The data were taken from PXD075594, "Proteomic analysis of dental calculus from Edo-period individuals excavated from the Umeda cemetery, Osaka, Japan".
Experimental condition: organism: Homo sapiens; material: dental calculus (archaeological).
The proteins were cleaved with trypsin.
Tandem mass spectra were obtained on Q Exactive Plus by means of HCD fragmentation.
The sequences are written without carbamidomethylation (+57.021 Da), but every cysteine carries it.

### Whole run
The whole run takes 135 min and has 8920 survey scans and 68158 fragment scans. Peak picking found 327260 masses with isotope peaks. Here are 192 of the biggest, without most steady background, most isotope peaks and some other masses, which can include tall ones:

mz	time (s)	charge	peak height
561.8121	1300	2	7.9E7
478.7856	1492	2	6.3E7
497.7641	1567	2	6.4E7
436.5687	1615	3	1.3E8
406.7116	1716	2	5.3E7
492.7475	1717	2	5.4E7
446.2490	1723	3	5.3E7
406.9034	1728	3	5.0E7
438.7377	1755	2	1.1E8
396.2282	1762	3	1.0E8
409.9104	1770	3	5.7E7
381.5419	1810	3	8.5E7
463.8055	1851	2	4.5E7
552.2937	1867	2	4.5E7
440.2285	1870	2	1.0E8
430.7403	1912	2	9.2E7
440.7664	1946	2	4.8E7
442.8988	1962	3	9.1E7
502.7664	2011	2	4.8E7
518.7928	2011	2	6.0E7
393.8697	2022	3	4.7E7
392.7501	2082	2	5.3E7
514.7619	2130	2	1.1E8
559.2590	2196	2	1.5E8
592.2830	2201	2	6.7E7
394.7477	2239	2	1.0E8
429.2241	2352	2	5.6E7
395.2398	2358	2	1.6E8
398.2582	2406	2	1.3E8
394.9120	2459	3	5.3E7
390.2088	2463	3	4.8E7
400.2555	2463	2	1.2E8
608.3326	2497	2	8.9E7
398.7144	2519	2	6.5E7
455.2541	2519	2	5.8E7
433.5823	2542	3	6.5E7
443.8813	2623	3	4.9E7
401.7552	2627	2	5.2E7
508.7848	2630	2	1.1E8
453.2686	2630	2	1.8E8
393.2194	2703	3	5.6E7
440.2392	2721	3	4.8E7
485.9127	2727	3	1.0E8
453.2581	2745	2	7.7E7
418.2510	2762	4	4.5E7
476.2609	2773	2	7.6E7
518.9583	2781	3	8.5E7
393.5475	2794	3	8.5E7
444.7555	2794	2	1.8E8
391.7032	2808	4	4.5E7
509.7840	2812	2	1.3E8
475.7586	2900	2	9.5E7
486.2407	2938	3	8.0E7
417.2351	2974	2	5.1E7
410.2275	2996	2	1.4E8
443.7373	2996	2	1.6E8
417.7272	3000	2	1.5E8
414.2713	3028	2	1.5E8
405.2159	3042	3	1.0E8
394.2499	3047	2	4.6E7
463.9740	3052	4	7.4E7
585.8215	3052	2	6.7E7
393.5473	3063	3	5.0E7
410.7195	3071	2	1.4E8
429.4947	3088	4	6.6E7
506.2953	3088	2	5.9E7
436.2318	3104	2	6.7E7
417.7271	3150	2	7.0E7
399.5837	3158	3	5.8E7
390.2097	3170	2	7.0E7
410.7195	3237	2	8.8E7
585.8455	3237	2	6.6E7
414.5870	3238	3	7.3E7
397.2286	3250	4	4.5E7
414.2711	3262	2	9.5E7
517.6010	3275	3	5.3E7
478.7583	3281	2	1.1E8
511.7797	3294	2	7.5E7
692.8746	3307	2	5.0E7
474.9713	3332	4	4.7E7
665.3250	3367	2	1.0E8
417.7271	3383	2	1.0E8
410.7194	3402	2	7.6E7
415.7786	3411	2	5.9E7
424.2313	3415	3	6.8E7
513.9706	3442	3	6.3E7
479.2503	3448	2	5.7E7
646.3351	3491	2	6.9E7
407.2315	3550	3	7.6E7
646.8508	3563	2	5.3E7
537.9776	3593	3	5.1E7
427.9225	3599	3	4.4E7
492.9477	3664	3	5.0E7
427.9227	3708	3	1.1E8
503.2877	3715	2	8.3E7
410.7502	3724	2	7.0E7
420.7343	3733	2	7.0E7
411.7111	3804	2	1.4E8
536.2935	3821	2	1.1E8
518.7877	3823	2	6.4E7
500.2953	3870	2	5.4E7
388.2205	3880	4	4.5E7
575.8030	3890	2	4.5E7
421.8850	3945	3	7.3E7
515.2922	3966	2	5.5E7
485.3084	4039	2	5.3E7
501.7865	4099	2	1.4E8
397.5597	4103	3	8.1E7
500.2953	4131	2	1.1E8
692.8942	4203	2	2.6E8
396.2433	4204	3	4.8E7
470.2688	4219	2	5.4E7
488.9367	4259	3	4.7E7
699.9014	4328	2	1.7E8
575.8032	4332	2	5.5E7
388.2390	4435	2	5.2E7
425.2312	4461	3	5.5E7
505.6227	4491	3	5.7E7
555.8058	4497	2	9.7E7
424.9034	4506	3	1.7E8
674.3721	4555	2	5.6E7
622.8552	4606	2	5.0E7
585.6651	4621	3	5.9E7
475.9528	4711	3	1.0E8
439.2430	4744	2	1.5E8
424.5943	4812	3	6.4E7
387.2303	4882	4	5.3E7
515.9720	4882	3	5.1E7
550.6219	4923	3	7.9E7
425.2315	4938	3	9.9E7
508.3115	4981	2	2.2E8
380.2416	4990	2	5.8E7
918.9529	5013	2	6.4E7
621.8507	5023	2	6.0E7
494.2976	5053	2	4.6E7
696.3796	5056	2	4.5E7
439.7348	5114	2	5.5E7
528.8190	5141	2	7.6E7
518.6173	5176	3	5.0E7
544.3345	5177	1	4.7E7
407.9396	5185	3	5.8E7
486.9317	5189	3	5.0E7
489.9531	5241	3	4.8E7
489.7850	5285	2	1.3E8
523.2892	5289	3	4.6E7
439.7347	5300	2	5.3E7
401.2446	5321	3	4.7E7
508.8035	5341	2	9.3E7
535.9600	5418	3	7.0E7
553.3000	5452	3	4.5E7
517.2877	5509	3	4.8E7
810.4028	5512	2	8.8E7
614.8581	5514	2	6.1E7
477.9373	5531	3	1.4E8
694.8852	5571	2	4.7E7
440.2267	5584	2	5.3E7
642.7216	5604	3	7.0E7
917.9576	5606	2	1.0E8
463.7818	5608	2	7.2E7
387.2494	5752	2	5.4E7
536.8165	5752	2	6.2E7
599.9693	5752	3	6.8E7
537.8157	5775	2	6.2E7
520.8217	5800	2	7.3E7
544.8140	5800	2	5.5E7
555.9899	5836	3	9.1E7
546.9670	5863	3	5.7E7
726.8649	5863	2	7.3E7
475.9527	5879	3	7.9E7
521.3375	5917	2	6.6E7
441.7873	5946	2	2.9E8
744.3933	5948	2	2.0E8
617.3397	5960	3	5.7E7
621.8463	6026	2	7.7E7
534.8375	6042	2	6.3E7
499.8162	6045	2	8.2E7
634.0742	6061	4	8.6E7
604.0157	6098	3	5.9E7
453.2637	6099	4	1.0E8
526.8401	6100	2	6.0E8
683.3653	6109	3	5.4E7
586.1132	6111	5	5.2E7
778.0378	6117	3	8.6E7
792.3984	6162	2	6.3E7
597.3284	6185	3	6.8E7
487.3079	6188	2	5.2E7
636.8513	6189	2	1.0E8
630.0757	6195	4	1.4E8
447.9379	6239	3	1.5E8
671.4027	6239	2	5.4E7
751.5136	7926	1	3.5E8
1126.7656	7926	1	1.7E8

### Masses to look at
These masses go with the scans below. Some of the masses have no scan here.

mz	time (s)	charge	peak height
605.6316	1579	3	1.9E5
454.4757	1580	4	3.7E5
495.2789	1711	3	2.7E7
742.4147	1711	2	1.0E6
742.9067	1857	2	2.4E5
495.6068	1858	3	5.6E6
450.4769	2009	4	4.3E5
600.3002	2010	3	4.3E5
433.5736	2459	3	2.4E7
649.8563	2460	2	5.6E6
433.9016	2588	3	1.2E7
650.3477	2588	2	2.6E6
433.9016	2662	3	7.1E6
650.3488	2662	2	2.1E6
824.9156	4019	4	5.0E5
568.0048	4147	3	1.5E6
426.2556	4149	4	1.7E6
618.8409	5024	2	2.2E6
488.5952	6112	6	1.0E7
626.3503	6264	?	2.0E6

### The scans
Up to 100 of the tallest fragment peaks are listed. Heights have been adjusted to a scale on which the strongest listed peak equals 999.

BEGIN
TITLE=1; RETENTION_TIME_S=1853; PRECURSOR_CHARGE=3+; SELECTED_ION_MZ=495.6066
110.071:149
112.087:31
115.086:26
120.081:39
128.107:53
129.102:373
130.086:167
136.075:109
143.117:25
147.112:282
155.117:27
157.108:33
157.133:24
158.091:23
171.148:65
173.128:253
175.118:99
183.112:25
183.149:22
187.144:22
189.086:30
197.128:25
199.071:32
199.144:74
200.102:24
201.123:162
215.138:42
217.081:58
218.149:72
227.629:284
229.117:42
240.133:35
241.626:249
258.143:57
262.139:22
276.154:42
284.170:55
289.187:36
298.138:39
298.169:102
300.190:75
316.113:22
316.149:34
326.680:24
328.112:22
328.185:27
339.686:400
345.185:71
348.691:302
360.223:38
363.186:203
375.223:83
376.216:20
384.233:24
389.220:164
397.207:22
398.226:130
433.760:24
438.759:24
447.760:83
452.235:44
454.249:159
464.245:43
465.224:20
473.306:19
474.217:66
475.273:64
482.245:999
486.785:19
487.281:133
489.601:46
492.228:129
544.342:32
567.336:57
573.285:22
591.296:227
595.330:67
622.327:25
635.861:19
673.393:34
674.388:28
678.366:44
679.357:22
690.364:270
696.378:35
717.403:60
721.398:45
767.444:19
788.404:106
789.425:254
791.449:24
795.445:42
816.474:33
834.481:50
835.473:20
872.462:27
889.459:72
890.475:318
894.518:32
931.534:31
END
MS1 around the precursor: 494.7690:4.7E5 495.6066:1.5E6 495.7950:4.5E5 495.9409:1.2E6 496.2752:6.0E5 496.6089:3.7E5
Top candidate: RTSHITVVVESQ[+0.9840]K [0.99]
Annotated peaks: 147.11 (y1 +K) | 276.15 (y2 +Q[+0.9840]) | 363.19 (y3 +S) | 492.23 (y4 +E) | 591.30 (y5 +V) | 690.36 (y6 +V) | 789.43 (y7 +V) | 890.48 (y8 +T) | 345.19 (b3 +RTS) | 482.25 (b4 +H) | 241.63 (b4(2+)) | 595.33 (b5 +I) | 298.17 (b5(2+)) | 696.38 (b6 +T) | 348.69 (b6(2+)) | 795.45 (b7 +V) | 398.23 (b7(2+)) | 894.52 (b8 +V) | 447.76 (b8(2+)) | 129.10 (y1-18) | 130.09 (y1-17) | 258.14 (y2-18) | 474.22 (y4-18) | 573.29 (y5-18) | 872.46 (y8-18) | 678.37 (b6-18) | 339.69 (b6-18(2+)) | 389.22 (b7-18(2+)) | 438.76 (b8-18(2+)) | 454.25 (a4) | 567.34 (a5) | 767.44 (a7) | 489.60 (precursor-18(3+)) | 171.15 (VV-28 internal) | 173.13 (TV-28 internal) | 183.11 (TV-18 internal) | 187.14 (IT-28 internal) | 189.09 (TS internal) | 197.13 (IT-18 internal) | 199.07 (ES-18 internal) | 199.14 (VV internal) | 201.12 (TV internal) | 215.14 (IT internal) | 217.08 (ES internal) | 229.12 (VE internal) | 298.14 (VES-18 internal) | 300.19 (TVV internal) | 316.15 (VES internal) | 328.19 (VVE internal) | 110.07 (imm(H)) | 112.09 (imm(R-17))

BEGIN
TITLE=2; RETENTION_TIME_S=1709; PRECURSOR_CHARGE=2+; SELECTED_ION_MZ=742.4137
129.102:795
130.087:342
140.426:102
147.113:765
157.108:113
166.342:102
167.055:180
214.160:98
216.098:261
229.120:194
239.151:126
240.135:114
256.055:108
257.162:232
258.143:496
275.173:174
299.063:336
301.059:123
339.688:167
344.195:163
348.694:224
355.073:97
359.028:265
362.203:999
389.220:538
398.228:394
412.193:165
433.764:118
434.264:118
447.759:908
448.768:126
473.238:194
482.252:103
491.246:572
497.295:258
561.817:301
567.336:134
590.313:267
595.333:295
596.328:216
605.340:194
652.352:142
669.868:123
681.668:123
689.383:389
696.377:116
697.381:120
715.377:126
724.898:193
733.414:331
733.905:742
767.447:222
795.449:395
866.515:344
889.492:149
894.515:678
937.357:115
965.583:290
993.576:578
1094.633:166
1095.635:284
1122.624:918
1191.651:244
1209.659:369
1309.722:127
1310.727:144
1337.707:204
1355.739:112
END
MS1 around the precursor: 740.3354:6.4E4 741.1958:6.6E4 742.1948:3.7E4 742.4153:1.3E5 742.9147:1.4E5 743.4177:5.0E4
Against scan 1, this peptide measures about 0.99 Da lighter. The peaks in common include scan 1's b5, b6, b6(2+), b7, b7(2+), b8, b8(2+) and y1. Moved by the same mass: that scan's y2 to 275.17, y3 to 362.20, y4 to 491.25, y5 to 590.31, y6 to 689.38.
Top candidate: RTSHITVVVESQK [0.99]
Annotated peaks: 147.11 (y1 +K) | 275.17 (y2 +Q) | 362.20 (y3 +S) | 491.25 (y4 +E) | 590.31 (y5 +V) | 689.38 (y6 +V) | 889.49 (y8 +TV) | 482.25 (b4) | 595.33 (b5 +I) | 696.38 (b6 +T) | 348.69 (b6(2+)) | 795.45 (b7 +V) | 398.23 (b7(2+)) | 894.52 (b8 +V) | 447.76 (b8(2+)) | 993.58 (b9 +V) | 497.30 (b9(2+)) | 1122.62 (b10 +E) | 561.82 (b10(2+)) | 1209.66 (b11 +S) | 605.34 (b11(2+)) | 1337.71 (b12 +Q) | 129.10 (y1-18) | 130.09 (y1-17) | 257.16 (y2-18) | 258.14 (y2-17) | 344.20 (y3-18) | 473.24 (y4-18) | 1309.72 (y12-18) | 339.69 (b6-18(2+)) | 389.22 (b7-18(2+)) | 1191.65 (b11-18) | 596.33 (b11-18(2+)) | 567.34 (a5) | 767.45 (a7) | 866.52 (a8) | 965.58 (a9) | 1094.63 (a10) | 733.41 (precursor-18(2+)) | 733.91 (precursor-17(2+)) | 216.10 (SQ internal) | 229.12 (VE internal) | 1310.73 (y12-18 13C)

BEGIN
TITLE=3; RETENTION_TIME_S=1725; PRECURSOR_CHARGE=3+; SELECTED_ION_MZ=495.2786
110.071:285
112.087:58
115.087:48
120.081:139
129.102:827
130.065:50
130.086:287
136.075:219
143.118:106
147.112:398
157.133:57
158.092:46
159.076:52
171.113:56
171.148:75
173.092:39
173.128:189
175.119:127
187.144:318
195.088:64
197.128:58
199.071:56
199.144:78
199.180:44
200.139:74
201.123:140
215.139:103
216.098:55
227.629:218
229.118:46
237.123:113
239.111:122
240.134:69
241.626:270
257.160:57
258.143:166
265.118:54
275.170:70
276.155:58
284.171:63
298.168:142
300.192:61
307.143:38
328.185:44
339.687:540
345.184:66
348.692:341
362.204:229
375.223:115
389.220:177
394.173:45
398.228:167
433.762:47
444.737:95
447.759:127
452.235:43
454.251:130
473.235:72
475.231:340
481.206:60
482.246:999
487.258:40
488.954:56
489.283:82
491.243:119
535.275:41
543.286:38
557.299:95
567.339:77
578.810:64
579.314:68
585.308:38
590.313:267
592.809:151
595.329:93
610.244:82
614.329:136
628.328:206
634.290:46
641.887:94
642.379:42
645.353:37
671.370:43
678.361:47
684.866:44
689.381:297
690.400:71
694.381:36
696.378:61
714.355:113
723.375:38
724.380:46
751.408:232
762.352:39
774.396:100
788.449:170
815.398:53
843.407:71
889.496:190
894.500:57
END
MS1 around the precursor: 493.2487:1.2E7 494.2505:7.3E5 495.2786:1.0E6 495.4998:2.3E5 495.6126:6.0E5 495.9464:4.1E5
Same neutral mass as scan 2, in a different charge state and at about the same time. The peaks in common include scan 2's b8(2+), y1, y2, y3, y4, y5, y6 and y8.
Top candidate: RTSHITVVVESQK [0.99]
Annotated peaks: 147.11 (y1 +K) | 275.17 (y2 +Q) | 362.20 (y3 +S) | 491.24 (y4 +E) | 590.31 (y5 +V) | 689.38 (y6 +V) | 788.45 (y7 +V) | 889.50 (y8 +T) | 345.18 (b3 +RTS) | 482.25 (b4 +H) | 241.63 (b4(2+)) | 595.33 (b5 +I) | 298.17 (b5(2+)) | 696.38 (b6 +T) | 348.69 (b6(2+)) | 398.23 (b7(2+) +V) | 447.76 (b8(2+) +V) | 129.10 (y1-18) | 130.09 (y1-17) | 257.16 (y2-18) | 258.14 (y2-17) | 173.09 (y3-17(2+)) | 473.24 (y4-18) | 237.12 (y4-18(2+)) | 671.37 (y6-18) | 678.36 (b6-18) | 339.69 (b6-18(2+)) | 389.22 (b7-18(2+)) | 454.25 (a4) | 567.34 (a5) | 171.15 (VV-28 internal) | 173.13 (TV-28 internal) | 187.14 (IT-28 internal) | 197.13 (IT-18 internal) | 199.14 (VV internal) | 201.12 (TV internal) | 215.14 (IT internal) | 216.10 (SQ internal) | 229.12 (VE internal) | 300.19 (TVV internal) | 328.19 (VVE internal) | 110.07 (imm(H)) | 112.09 (imm(R-17))

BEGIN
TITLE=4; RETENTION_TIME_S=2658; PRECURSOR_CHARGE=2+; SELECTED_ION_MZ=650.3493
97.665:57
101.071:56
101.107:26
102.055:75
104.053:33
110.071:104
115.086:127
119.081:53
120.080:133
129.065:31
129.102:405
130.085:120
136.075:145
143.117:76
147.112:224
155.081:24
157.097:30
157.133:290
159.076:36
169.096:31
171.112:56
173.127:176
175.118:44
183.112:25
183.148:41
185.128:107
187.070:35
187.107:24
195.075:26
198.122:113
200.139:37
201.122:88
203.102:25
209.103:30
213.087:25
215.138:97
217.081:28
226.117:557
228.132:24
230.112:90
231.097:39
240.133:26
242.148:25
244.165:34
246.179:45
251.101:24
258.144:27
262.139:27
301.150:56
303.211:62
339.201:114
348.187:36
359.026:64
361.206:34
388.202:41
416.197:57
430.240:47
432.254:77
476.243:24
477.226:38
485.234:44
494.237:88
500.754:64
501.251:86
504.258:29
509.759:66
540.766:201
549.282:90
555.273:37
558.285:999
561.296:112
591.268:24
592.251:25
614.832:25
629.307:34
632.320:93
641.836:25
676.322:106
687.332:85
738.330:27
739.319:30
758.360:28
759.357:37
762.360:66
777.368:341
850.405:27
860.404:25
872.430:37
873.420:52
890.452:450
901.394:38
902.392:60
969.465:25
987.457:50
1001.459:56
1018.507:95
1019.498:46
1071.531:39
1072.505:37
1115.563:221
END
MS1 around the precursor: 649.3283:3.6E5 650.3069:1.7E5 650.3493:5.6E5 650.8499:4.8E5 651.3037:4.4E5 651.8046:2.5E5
Top candidate: ALPQLTDEQ[+0.9840]RK [0.99]
Annotated peaks: 147.11 (y1 +K) | 303.21 (y2 +R) | 432.25 (y3 +Q[+0.9840]) | 561.30 (y4 +E) | 676.32 (y5 +D) | 777.37 (y6 +T) | 890.45 (y7 +L) | 1018.51 (y8 +Q) | 509.76 (y8(2+)) | 1115.56 (y9 +P) | 558.29 (y9(2+)) | 614.83 (y10(2+) +L) | 185.13 (b2 +AL) | 129.10 (y1-18) | 130.09 (y1-17) | 759.36 (y6-18) | 873.42 (y7-17) | 500.75 (y8-18(2+)) | 549.28 (y9-18(2+)) | 157.13 (a2) | 641.84 (precursor-17(2+)) | 198.12 (PQ-28 internal) | 215.14 (LT internal) | 217.08 (TD internal) | 226.12 (PQ internal) | 242.15 (QL internal) | 339.20 (LPQ internal) | 555.27 (PQLTD internal) | 101.07 (imm(Q)) | 101.11 (imm(K)) | 102.06 (imm(E))

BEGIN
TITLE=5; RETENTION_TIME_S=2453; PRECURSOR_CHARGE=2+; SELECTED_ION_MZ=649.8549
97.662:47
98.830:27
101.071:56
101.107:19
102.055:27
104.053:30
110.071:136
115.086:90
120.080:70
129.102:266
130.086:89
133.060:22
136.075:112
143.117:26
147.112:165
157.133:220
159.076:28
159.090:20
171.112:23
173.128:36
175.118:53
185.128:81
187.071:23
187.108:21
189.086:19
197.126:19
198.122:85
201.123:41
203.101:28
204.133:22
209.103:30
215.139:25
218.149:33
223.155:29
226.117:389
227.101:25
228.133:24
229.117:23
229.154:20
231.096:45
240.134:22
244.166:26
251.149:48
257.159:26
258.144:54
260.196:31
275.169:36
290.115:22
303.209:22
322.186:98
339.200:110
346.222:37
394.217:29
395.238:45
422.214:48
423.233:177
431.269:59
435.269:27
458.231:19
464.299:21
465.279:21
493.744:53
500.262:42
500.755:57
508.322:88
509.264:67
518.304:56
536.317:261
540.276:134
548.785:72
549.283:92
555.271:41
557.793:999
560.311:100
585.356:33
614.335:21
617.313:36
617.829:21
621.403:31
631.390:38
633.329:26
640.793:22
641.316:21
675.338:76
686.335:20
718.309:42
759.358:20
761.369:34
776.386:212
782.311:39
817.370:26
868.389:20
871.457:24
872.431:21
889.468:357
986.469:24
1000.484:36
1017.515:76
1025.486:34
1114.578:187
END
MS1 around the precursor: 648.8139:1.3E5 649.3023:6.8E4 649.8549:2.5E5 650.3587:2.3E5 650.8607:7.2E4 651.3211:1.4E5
Compared with scan 4, the neutral mass is about 0.99 Da lighter. The peaks in common include scan 4's b2, y1 and y2. Shifted by that mass: that scan's y3 to 431.27, y4 to 560.31, y5 to 675.34, y6 to 776.39, y7 to 889.47.
Top candidate: ALPQLTDEQRK [0.99]
Annotated peaks: 147.11 (y1 +K) | 303.21 (y2 +R) | 431.27 (y3 +Q) | 560.31 (y4 +E) | 675.34 (y5 +D) | 776.39 (y6 +T) | 889.47 (y7 +L) | 509.26 (y8(2+) +Q) | 1114.58 (y9 +P) | 557.79 (y9(2+)) | 614.34 (y10(2+) +L) | 185.13 (b2 +AL) | 129.10 (y1-18) | 130.09 (y1-17) | 759.36 (y6-17) | 871.46 (y7-18) | 500.26 (y8-18(2+)) | 500.76 (y8-17(2+)) | 548.79 (y9-18(2+)) | 549.28 (y9-17(2+)) | 157.13 (a2) | 197.13 (LT-18 internal) | 198.12 (PQ-28 internal) | 215.14 (LT internal) | 226.12 (PQ internal) | 339.20 (LPQ internal) | 555.27 (PQLTD internal) | 101.07 (imm(Q)) | 101.11 (imm(K)) | 102.06 (imm(E))

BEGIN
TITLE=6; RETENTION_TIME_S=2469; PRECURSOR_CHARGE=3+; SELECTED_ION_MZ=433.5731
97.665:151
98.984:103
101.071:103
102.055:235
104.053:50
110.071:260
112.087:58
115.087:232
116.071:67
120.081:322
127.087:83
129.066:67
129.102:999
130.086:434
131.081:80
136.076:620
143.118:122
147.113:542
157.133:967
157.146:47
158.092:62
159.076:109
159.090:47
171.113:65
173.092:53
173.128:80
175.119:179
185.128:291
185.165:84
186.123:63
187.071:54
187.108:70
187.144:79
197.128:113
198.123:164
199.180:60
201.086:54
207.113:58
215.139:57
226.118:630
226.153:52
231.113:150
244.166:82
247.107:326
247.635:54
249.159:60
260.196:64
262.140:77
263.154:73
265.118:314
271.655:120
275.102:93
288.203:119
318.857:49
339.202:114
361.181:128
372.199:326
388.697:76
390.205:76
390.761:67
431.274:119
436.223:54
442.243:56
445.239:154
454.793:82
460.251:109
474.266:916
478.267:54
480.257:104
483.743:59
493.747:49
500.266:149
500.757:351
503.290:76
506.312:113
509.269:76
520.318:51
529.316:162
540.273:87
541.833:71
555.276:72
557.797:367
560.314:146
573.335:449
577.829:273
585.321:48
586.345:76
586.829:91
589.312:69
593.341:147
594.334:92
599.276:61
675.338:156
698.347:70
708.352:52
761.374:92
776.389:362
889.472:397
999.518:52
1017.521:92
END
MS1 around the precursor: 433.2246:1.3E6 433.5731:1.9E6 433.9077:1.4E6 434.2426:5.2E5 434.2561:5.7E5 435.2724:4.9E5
The same neutral mass as scan 5, at another charge and at about the same time. Recurring here: that scan's y1, y3, y4, y5, y6, y7, y8(2+) and y9(2+).
Top candidate: ALPQLTDEQRK [0.99]
Annotated peaks: 147.11 (y1 +K) | 431.27 (y3 +QR) | 560.31 (y4 +E) | 675.34 (y5 +D) | 776.39 (y6 +T) | 388.70 (y6(2+)) | 889.47 (y7 +L) | 445.24 (y7(2+)) | 1017.52 (y8 +Q) | 509.27 (y8(2+)) | 557.80 (y9(2+) +P) | 372.20 (y9(3+)) | 185.13 (b2 +AL) | 129.10 (y1-18) | 130.09 (y1-17) | 271.66 (y4-18(2+)) | 999.52 (y8-18) | 500.27 (y8-18(2+)) | 500.76 (y8-17(2+)) | 157.13 (a2) | 339.20 (LPQ internal) | 555.28 (PQLTD internal) | 101.07 (imm(Q)) | 102.06 (imm(E)) | 112.09 (imm(R-17))

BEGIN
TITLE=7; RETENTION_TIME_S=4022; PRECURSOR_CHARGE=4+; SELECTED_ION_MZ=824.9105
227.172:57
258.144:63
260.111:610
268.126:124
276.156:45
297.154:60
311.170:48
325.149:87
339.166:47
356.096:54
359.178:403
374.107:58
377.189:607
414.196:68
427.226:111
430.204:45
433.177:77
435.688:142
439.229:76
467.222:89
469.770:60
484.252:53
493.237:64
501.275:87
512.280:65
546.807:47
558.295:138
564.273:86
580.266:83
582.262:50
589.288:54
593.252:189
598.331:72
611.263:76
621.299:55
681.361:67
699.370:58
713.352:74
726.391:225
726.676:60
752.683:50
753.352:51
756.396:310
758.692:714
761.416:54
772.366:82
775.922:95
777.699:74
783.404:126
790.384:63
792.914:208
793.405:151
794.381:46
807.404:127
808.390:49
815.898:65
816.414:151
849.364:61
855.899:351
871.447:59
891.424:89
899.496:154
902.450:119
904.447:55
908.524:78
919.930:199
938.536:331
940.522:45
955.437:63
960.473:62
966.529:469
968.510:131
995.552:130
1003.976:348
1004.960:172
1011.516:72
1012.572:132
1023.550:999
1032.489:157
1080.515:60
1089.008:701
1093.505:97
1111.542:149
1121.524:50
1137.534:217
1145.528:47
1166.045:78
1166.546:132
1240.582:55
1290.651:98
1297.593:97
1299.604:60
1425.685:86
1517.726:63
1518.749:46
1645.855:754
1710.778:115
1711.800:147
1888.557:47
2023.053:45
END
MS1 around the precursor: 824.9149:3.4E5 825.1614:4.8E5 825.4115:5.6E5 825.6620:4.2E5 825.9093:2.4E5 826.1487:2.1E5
Top candidate: DGVRGLTGPIGPP[+15.9949]GPAGAP[+15.9949]GDKGESGPSGPAGPTGAR [0.75]; alternatively something else [0.25]
Annotated peaks: 501.28 (y5) | 558.30 (y6 +G) | 726.39 (y8 +PA) | 783.40 (y9 +G) | 484.25 (y11(2+) +PS) | 1111.54 (y13 +SG) | 1240.58 (y14 +E) | 1297.59 (y15 +G) | 1425.69 (y16 +K) | 713.35 (y16(2+)) | 1710.78 (y19 +P[+15.9949]GD) | 855.90 (y19(2+)) | 891.42 (y20(2+) +A) | 919.93 (y21(2+) +G) | 955.44 (y22(2+) +A) | 1003.98 (y23(2+) +P) | 1032.49 (y24(2+) +G) | 1089.01 (y25(2+) +P[+15.9949]) | 1137.53 (y26(2+) +P) | 758.69 (y26(3+)) | 1166.05 (y27(2+) +G) | 777.70 (y27(3+)) | 598.33 (b6) | 699.37 (b7 +T) | 756.40 (b8 +G) | 427.23 (b9(2+) +P) | 966.53 (b10 +I) | 1023.55 (b11 +G) | 512.28 (b11(2+)) | 681.36 (b7-18) | 1517.73 (b35-17(2+)) | 938.54 (a10) | 995.55 (a11) | 268.13 (GPP[+15.9949] internal) | 297.15 (PAGA internal) | 325.15 (GPP[+15.9949]G internal) | 339.17 (P[+15.9949]GPA internal) | 414.20 (P[+15.9949]GDK internal) | 467.22 (P[+15.9949]GPAGA internal) | 493.24 (PP[+15.9949]GPAG internal) | 1166.55 (y27(2+) 13C)

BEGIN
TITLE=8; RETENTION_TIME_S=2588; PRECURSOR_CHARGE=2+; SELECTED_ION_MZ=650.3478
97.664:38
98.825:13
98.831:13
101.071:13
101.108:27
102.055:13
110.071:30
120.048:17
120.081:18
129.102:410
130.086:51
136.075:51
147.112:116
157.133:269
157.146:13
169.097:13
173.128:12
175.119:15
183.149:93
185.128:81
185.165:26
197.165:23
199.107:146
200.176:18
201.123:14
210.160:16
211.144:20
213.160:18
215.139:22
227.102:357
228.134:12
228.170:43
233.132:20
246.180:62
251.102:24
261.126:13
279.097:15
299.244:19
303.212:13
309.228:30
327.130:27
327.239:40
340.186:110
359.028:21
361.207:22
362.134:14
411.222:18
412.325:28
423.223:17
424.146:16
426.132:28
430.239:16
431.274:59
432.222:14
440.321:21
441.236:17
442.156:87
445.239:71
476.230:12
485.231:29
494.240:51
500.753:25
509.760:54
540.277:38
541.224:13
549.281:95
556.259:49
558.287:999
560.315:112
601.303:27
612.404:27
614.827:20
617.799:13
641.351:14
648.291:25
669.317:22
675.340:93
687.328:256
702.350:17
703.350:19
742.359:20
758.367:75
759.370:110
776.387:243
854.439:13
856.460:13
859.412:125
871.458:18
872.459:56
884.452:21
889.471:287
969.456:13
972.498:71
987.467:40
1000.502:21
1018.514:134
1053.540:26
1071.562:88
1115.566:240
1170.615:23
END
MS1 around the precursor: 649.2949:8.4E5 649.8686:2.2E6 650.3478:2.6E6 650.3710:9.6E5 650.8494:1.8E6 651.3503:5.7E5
Same precursor as scan 4. A modification may sit on another residue here, which would move the fragments between the two sites. Recurring here: scan 4's b2, y1, y2, y8, y8(2+), y9, y9(2+) and y10(2+).
Top candidate: ALPQ[+0.9840]LTDEQRK [0.99]
Annotated peaks: 147.11 (y1 +K) | 303.21 (y2 +R) | 431.27 (y3 +Q) | 560.32 (y4 +E) | 675.34 (y5 +D) | 776.39 (y6 +T) | 889.47 (y7 +L) | 445.24 (y7(2+)) | 1018.51 (y8 +Q[+0.9840]) | 509.76 (y8(2+)) | 1115.57 (y9 +P) | 558.29 (y9(2+)) | 614.83 (y10(2+) +L) | 185.13 (b2 +AL) | 411.22 (b4 +PQ[+0.9840]) | 129.10 (y1-18) | 130.09 (y1-17) | 871.46 (y7-18) | 1000.50 (y8-18) | 500.75 (y8-18(2+)) | 549.28 (y9-18(2+)) | 157.13 (a2) | 183.15 (LP-28 internal) | 199.11 (PQ[+0.9840]-28 internal) | 211.14 (LP internal) | 215.14 (LT internal) | 227.10 (PQ[+0.9840] internal) | 340.19 (LPQ[+0.9840] internal) | 441.24 (PQ[+0.9840]LT internal) | 556.26 (PQ[+0.9840]LTD internal) | 101.07 (imm(Q)) | 101.11 (imm(K)) | 102.06 (imm(E))

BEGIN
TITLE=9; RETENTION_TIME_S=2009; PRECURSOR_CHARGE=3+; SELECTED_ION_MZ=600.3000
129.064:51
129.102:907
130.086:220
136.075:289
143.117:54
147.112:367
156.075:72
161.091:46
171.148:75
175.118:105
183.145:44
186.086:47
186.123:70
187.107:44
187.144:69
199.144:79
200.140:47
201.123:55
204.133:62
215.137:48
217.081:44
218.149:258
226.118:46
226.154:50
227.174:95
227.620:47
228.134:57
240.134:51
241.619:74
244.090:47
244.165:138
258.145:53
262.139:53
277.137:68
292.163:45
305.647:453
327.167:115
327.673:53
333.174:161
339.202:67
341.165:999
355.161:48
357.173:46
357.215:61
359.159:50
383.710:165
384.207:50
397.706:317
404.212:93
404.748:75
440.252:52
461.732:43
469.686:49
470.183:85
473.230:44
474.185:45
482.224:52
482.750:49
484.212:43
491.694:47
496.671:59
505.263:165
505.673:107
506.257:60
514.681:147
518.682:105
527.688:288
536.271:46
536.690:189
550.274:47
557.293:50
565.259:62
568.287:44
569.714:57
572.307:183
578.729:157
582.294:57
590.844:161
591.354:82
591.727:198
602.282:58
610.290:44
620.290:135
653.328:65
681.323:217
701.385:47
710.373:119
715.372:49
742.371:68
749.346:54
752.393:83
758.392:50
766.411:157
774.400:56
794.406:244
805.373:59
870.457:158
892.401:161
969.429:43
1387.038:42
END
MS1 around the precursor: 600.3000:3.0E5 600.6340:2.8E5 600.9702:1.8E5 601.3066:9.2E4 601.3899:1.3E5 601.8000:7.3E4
Top candidate: RMGHAGALISGGADTADAK [0.99]
Annotated peaks: 147.11 (y1 +K) | 218.15 (y2 +A) | 333.17 (y3 +D) | 404.21 (y4 +A) | 505.26 (y5 +T) | 620.29 (y6 +D) | 805.37 (y9 +GGA) | 892.40 (y10 +S) | 482.22 (b4) | 241.62 (b4(2+)) | 277.14 (b5(2+) +A) | 610.29 (b6 +G) | 305.65 (b6(2+)) | 681.32 (b7 +A) | 341.17 (b7(2+)) | 794.41 (b8 +L) | 397.71 (b8(2+)) | 129.10 (y1-18) | 130.09 (y1-17) | 200.14 (y2-18) | 201.12 (y2-17) | 602.28 (y6-18) | 582.29 (a6) | 653.33 (a7) | 766.41 (a8) | 186.09 (GGA internal) | 240.13 (ISG-18 internal) | 244.09 (GAD internal) | 258.15 (ISG internal)

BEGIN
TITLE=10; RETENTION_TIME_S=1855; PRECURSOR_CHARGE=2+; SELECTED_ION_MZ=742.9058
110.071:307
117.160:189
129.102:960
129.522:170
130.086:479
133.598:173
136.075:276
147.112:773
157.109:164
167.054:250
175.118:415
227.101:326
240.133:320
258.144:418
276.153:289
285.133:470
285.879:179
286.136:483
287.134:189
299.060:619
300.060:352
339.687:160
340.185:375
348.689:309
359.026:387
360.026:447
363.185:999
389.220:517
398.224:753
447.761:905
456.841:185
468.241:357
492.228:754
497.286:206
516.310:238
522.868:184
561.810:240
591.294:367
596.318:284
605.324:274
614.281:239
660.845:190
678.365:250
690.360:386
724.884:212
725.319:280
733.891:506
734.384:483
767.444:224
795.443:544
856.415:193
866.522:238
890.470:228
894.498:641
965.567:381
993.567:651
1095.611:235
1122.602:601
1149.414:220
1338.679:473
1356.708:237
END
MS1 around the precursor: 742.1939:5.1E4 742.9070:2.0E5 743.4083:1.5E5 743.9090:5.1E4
Same neutral mass as scan 1, in a different charge state and at about the same time. Shared peaks include scan 1's b8(2+), y1, y2, y3, y4, y5, y6 and y8.
Top candidate: RTSHITVVVESQ[+0.9840]K [0.99]
Annotated peaks: 147.11 (y1 +K) | 276.15 (y2 +Q[+0.9840]) | 363.19 (y3 +S) | 492.23 (y4 +E) | 591.29 (y5 +V) | 690.36 (y6 +V) | 890.47 (y8 +TV) | 348.69 (b6(2+)) | 795.44 (b7 +V) | 398.22 (b7(2+)) | 894.50 (b8 +V) | 447.76 (b8(2+)) | 993.57 (b9 +V) | 497.29 (b9(2+)) | 561.81 (b10(2+) +E) | 605.32 (b11(2+) +S) | 1338.68 (b12 +Q[+0.9840]) | 129.10 (y1-18) | 130.09 (y1-17) | 258.14 (y2-18) | 1122.60 (y10-18) | 678.37 (b6-18) | 339.69 (b6-18(2+)) | 389.22 (b7-18(2+)) | 596.32 (b11-18(2+)) | 660.85 (b12-18(2+)) | 767.44 (a7) | 733.89 (precursor-18(2+)) | 734.38 (precursor-17(2+)) | 110.07 (imm(H))

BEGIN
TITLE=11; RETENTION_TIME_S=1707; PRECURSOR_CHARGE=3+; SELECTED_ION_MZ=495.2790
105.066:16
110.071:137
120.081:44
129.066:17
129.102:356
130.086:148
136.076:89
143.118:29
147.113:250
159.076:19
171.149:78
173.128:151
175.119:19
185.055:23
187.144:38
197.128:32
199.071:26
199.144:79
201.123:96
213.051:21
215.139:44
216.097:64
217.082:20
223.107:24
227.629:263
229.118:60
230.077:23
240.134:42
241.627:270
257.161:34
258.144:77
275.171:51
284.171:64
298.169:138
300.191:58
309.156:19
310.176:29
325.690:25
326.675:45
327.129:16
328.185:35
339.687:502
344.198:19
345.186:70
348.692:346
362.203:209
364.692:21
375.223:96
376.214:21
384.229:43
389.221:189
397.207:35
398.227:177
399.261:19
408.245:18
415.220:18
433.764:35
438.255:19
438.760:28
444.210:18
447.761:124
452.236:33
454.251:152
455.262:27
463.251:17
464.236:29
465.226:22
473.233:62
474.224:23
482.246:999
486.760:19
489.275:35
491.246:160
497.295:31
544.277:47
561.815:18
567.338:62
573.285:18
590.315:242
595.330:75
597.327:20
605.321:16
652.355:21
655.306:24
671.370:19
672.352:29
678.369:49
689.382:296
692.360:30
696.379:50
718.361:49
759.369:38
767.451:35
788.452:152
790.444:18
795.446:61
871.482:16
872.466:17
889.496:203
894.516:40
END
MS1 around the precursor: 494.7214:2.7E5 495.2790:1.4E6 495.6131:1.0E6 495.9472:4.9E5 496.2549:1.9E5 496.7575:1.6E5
The same precursor as scan 3 and at about the same time. Recurring here: scan 3's y1, y2, y3, y4, y5, y6, y7 and y8.
Top candidate: RTSHITVVVESQK [0.99]
Annotated peaks: 147.11 (y1 +K) | 275.17 (y2 +Q) | 362.20 (y3 +S) | 491.25 (y4 +E) | 590.32 (y5 +V) | 689.38 (y6 +V) | 788.45 (y7 +V) | 889.50 (y8 +T) | 345.19 (b3 +RTS) | 482.25 (b4 +H) | 241.63 (b4(2+)) | 595.33 (b5 +I) | 298.17 (b5(2+)) | 696.38 (b6 +T) | 348.69 (b6(2+)) | 795.45 (b7 +V) | 398.23 (b7(2+)) | 894.52 (b8 +V) | 447.76 (b8(2+)) | 497.30 (b9(2+) +V) | 561.82 (b10(2+) +E) | 129.10 (y1-18) | 130.09 (y1-17) | 257.16 (y2-18) | 258.14 (y2-17) | 473.23 (y4-18) | 573.29 (y5-17) | 671.37 (y6-18) | 672.35 (y6-17) | 871.48 (y8-18) | 872.47 (y8-17) | 605.32 (y11-17(2+)) | 464.24 (b4-18) | 678.37 (b6-18) | 339.69 (b6-18(2+)) | 389.22 (b7-18(2+)) | 438.76 (b8-18(2+)) | 454.25 (a4) | 567.34 (a5) | 767.45 (a7) | 489.28 (precursor-18(3+)) | 171.15 (VV-28 internal) | 173.13 (TV-28 internal) | 187.14 (IT-28 internal) | 197.13 (IT-18 internal) | 199.07 (ES-18 internal) | 199.14 (VV internal) | 201.12 (TV internal) | 215.14 (IT internal) | 216.10 (SQ internal) | 217.08 (ES internal) | 229.12 (VE internal) | 300.19 (TVV internal) | 310.18 (VVE-18 internal) | 328.19 (VVE internal) | 399.26 (TVVV internal) | 415.22 (VVES internal) | 444.21 (VESQ internal) | 110.07 (imm(H))

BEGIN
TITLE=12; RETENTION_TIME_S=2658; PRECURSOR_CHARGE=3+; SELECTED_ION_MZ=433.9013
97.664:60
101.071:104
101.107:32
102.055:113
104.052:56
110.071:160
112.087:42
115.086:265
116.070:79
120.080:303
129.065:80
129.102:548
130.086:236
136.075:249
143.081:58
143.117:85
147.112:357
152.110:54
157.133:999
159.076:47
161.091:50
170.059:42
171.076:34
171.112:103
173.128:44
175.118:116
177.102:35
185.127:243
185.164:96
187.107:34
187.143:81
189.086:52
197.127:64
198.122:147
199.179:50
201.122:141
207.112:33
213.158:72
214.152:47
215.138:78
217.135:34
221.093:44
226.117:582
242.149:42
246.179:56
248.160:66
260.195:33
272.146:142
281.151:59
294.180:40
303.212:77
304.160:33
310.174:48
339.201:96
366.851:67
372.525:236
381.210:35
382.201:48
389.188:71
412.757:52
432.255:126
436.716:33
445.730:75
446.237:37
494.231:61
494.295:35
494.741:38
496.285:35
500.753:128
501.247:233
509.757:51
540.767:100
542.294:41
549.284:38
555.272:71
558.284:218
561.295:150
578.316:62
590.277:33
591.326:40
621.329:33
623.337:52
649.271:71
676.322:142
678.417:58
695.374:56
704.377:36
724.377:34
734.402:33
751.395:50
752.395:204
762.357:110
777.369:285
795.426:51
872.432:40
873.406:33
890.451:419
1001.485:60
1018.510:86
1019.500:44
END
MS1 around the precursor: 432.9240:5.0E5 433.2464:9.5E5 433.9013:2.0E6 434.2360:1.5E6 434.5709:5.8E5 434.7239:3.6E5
The same neutral mass as scan 8, in a different charge state. A modification may sit on another residue here, which would move the fragments between the two sites. The peaks in common include that scan's b2, y1, y2, y8, y8(2+) and y9(2+).
Top candidate: ALPQLTDEQ[+0.9840]RK [0.99]
Annotated peaks: 147.11 (y1 +K) | 303.21 (y2 +R) | 152.11 (y2(2+)) | 432.26 (y3 +Q[+0.9840]) | 561.30 (y4 +E) | 281.15 (y4(2+)) | 676.32 (y5 +D) | 777.37 (y6 +T) | 389.19 (y6(2+)) | 890.45 (y7 +L) | 445.73 (y7(2+)) | 1018.51 (y8 +Q) | 509.76 (y8(2+)) | 558.28 (y9(2+) +P) | 372.53 (y9(3+)) | 185.13 (b2 +AL) | 129.10 (y1-18) | 130.09 (y1-17) | 272.15 (y4-18(2+)) | 1001.49 (y8-17) | 500.75 (y8-18(2+)) | 501.25 (y8-17(2+)) | 549.28 (y9-18(2+)) | 157.13 (a2) | 339.20 (LPQ internal) | 555.27 (PQLTD internal) | 101.07 (imm(Q)) | 101.11 (imm(K)) | 102.06 (imm(E)) | 112.09 (imm(R-17))

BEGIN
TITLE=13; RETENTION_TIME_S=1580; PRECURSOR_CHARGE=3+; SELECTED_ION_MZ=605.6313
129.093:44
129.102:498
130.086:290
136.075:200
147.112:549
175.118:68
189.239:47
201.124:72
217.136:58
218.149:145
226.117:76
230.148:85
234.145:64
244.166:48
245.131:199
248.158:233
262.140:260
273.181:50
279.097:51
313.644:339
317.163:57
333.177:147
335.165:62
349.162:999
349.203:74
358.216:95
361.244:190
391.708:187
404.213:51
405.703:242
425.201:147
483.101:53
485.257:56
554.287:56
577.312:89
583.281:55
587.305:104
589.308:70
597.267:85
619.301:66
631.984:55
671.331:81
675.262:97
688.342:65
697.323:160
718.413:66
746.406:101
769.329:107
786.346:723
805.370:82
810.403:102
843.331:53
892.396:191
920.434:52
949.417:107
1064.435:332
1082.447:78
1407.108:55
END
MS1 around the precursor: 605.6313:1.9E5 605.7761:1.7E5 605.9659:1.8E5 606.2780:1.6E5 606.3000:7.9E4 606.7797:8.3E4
Against scan 9, this peptide measures about 15.99 Da heavier. The peaks in common include scan 9's y1, y2, y3, y4, y9 and y10. Shifted by that mass, divided by the ion's charge: that scan's b6(2+) to 313.64, b7 to 697.32, b7(2+) to 349.16, b8 to 810.40, b8(2+) to 405.70.
Top candidate: RM[+15.9949]GHAGALISGGADTADAK [0.99]
Annotated peaks: 147.11 (y1 +K) | 218.15 (y2 +A) | 333.18 (y3 +D) | 404.21 (y4 +A) | 805.37 (y9) | 892.40 (y10 +S) | 313.64 (b6(2+)) | 697.32 (b7 +A) | 349.16 (b7(2+)) | 810.40 (b8 +L) | 405.70 (b8(2+)) | 129.10 (y1-18) | 130.09 (y1-17) | 201.12 (y2-17) | 746.41 (b8-64)

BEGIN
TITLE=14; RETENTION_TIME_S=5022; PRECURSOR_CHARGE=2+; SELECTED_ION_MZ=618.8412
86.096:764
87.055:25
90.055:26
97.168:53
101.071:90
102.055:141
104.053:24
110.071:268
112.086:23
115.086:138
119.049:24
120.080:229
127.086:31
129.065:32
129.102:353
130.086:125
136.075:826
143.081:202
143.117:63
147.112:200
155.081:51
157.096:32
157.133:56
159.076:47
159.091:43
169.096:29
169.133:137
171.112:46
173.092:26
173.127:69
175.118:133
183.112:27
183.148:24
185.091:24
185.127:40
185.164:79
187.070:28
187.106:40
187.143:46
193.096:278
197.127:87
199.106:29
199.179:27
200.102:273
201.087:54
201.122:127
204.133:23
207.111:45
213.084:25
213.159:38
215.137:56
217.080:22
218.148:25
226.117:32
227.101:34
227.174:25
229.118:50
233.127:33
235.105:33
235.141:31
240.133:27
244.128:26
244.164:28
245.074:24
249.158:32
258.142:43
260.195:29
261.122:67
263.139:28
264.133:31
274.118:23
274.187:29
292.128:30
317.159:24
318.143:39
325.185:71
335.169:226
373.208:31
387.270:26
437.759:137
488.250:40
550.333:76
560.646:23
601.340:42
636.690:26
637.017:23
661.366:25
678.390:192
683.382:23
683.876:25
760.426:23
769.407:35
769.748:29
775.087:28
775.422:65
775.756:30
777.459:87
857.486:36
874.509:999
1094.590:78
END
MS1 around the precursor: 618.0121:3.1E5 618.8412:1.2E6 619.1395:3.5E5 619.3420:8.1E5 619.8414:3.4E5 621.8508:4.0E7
Top candidate: AAGYPVQYLVR [0.99]
Annotated peaks: 175.12 (y1 +R) | 274.19 (y2 +V) | 387.27 (y3 +L) | 550.33 (y4 +Y) | 678.39 (y5 +Q) | 777.46 (y6 +V) | 874.51 (y7 +P) | 437.76 (y7(2+)) | 1094.59 (y9 +GY) | 143.08 (b2 +AA) | 200.10 (b3 +G) | 661.37 (y5-17) | 760.43 (y6-17) | 857.49 (y7-17) | 115.09 (a2) | 129.07 (AG internal) | 169.13 (PV-28 internal) | 185.16 (LV-28 internal) | 197.13 (PV internal) | 213.16 (LV internal) | 233.13 (YP-28 internal) | 261.12 (YP internal) | 264.13 (QY-28 internal) | 292.13 (QY internal) | 318.14 (GYP internal) | 325.19 (PVQ internal) | 488.25 (YPVQ internal) | 86.10 (imm(L/I)) | 101.07 (imm(Q)) | 112.09 (imm(R-17)) | 136.08 (imm(Y))

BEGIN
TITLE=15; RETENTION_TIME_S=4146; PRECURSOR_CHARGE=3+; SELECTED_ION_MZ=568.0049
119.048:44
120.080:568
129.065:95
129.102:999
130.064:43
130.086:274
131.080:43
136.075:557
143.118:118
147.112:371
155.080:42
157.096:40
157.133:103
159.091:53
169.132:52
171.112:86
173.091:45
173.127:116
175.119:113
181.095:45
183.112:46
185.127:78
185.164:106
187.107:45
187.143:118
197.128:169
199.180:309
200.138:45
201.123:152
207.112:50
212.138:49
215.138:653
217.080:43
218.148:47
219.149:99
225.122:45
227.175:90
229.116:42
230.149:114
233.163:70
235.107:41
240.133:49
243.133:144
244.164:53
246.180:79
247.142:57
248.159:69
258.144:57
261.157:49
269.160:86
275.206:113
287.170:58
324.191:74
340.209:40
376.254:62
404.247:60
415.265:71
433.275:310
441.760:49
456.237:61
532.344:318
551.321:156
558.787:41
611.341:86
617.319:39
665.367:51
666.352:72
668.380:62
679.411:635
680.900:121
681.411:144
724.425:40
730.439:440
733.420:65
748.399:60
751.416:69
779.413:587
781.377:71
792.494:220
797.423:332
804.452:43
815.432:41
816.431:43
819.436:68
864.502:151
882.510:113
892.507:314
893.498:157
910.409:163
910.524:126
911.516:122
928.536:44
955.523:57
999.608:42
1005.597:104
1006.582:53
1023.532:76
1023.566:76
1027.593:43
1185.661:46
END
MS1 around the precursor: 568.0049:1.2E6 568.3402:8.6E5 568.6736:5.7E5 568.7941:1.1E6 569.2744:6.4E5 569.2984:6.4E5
Top candidate: EIVARGGNILFVGTKK [0.99]
Annotated peaks: 147.11 (y1 +K) | 275.21 (y2 +K) | 376.25 (y3 +T) | 433.28 (y4 +G) | 532.34 (y5 +V) | 679.41 (y6 +F) | 340.21 (y6(2+)) | 792.49 (y7 +L) | 680.90 (y13(2+)) | 730.44 (y14(2+) +V) | 243.13 (b2 +EI) | 797.42 (b8) | 129.10 (y1-18) | 130.09 (y1-17) | 415.27 (y4-18) | 225.12 (b2-18) | 324.19 (b3-18) | 665.37 (b7-18) | 666.35 (b7-17) | 779.41 (b8-18) | 215.14 (a2) | 143.12 (VA-28 internal) | 157.10 (VG internal) | 171.11 (VA internal) | 199.18 (IL-28 internal) | 212.14 (TK-18 internal) | 219.15 (FV-28 internal) | 227.18 (IL internal) | 230.15 (TK internal) | 233.16 (LF-28 internal) | 240.13 (VGT-18 internal) | 247.14 (FV internal) | 258.14 (VGT internal) | 261.16 (LF internal) | 269.16 (GTK-18 internal) | 287.17 (GTK internal) | 120.08 (imm(F))

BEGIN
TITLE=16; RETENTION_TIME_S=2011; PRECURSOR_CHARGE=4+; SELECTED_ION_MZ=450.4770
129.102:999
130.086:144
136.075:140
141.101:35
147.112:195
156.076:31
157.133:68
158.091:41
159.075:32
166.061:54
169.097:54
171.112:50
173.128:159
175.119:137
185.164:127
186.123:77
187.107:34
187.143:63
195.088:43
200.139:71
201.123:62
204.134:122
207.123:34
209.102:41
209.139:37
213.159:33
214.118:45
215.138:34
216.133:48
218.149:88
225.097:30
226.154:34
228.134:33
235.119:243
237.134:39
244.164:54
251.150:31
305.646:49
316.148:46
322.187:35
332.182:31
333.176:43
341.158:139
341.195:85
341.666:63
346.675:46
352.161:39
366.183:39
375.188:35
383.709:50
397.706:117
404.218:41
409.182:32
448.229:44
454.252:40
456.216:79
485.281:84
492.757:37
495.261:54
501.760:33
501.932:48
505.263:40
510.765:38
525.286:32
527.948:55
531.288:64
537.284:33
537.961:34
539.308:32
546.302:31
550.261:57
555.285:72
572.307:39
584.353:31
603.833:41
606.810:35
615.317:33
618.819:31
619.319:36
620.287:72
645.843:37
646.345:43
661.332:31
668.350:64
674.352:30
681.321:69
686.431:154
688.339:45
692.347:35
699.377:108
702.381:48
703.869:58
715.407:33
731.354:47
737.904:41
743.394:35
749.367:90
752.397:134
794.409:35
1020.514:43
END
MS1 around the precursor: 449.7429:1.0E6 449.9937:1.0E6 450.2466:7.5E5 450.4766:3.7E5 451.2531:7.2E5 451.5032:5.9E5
The same neutral mass as scan 9, at another charge and at about the same time. The peaks in common include that scan's b8, b8(2+), y1, y2, y3, y4, y5 and y6.
Top candidate: RMGHAGALISGGADTADAK [0.99]
Annotated peaks: 147.11 (y1 +K) | 218.15 (y2 +A) | 333.18 (y3 +D) | 404.22 (y4 +A) | 505.26 (y5 +T) | 620.29 (y6 +D) | 305.65 (b6(2+)) | 681.32 (b7 +A) | 794.41 (b8 +L) | 397.71 (b8(2+)) | 454.25 (b9(2+) +I) | 332.18 (b10(3+) +S) | 129.10 (y1-18) | 130.09 (y1-17) | 200.14 (y2-18) | 201.12 (y2-17) | 316.15 (y3-17)
Probably mixed in: SKPHVNIGTIGHVDHGK [z=4] - 204.13 (y2) | 216.13 (b2) | 341.20 (y3) | 456.22 (y4) | 555.29 (y5) | 692.35 (y6) | 749.37 (y7) | 1020.51 (y10)

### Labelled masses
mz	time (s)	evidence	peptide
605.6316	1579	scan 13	RM[+15.9949]GHAGALISGGADTADAK
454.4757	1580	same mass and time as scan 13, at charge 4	RM[+15.9949]GHAGALISGGADTADAK
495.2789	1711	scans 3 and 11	RTSHITVVVESQK
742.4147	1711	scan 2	RTSHITVVVESQK
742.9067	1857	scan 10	RTSHITVVVESQ[+0.9840]K
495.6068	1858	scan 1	RTSHITVVVESQ[+0.9840]K
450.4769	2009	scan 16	RMGHAGALISGGADTADAK
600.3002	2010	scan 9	RMGHAGALISGGADTADAK
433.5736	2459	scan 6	ALPQLTDEQRK
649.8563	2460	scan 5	ALPQLTDEQRK
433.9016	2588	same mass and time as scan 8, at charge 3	ALPQ[+0.9840]LTDEQRK
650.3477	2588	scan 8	ALPQ[+0.9840]LTDEQRK
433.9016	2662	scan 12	ALPQLTDEQ[+0.9840]RK
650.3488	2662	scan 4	ALPQLTDEQ[+0.9840]RK
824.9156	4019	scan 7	DGVRGLTGPIGPP[+15.9949]GPAGAP[+15.9949]GDKGESGPSGPAGPTGAR (uncertain)
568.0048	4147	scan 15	EIVARGGNILFVGTKK
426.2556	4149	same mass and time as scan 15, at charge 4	EIVARGGNILFVGTKK
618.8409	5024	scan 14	AAGYPVQYLVR
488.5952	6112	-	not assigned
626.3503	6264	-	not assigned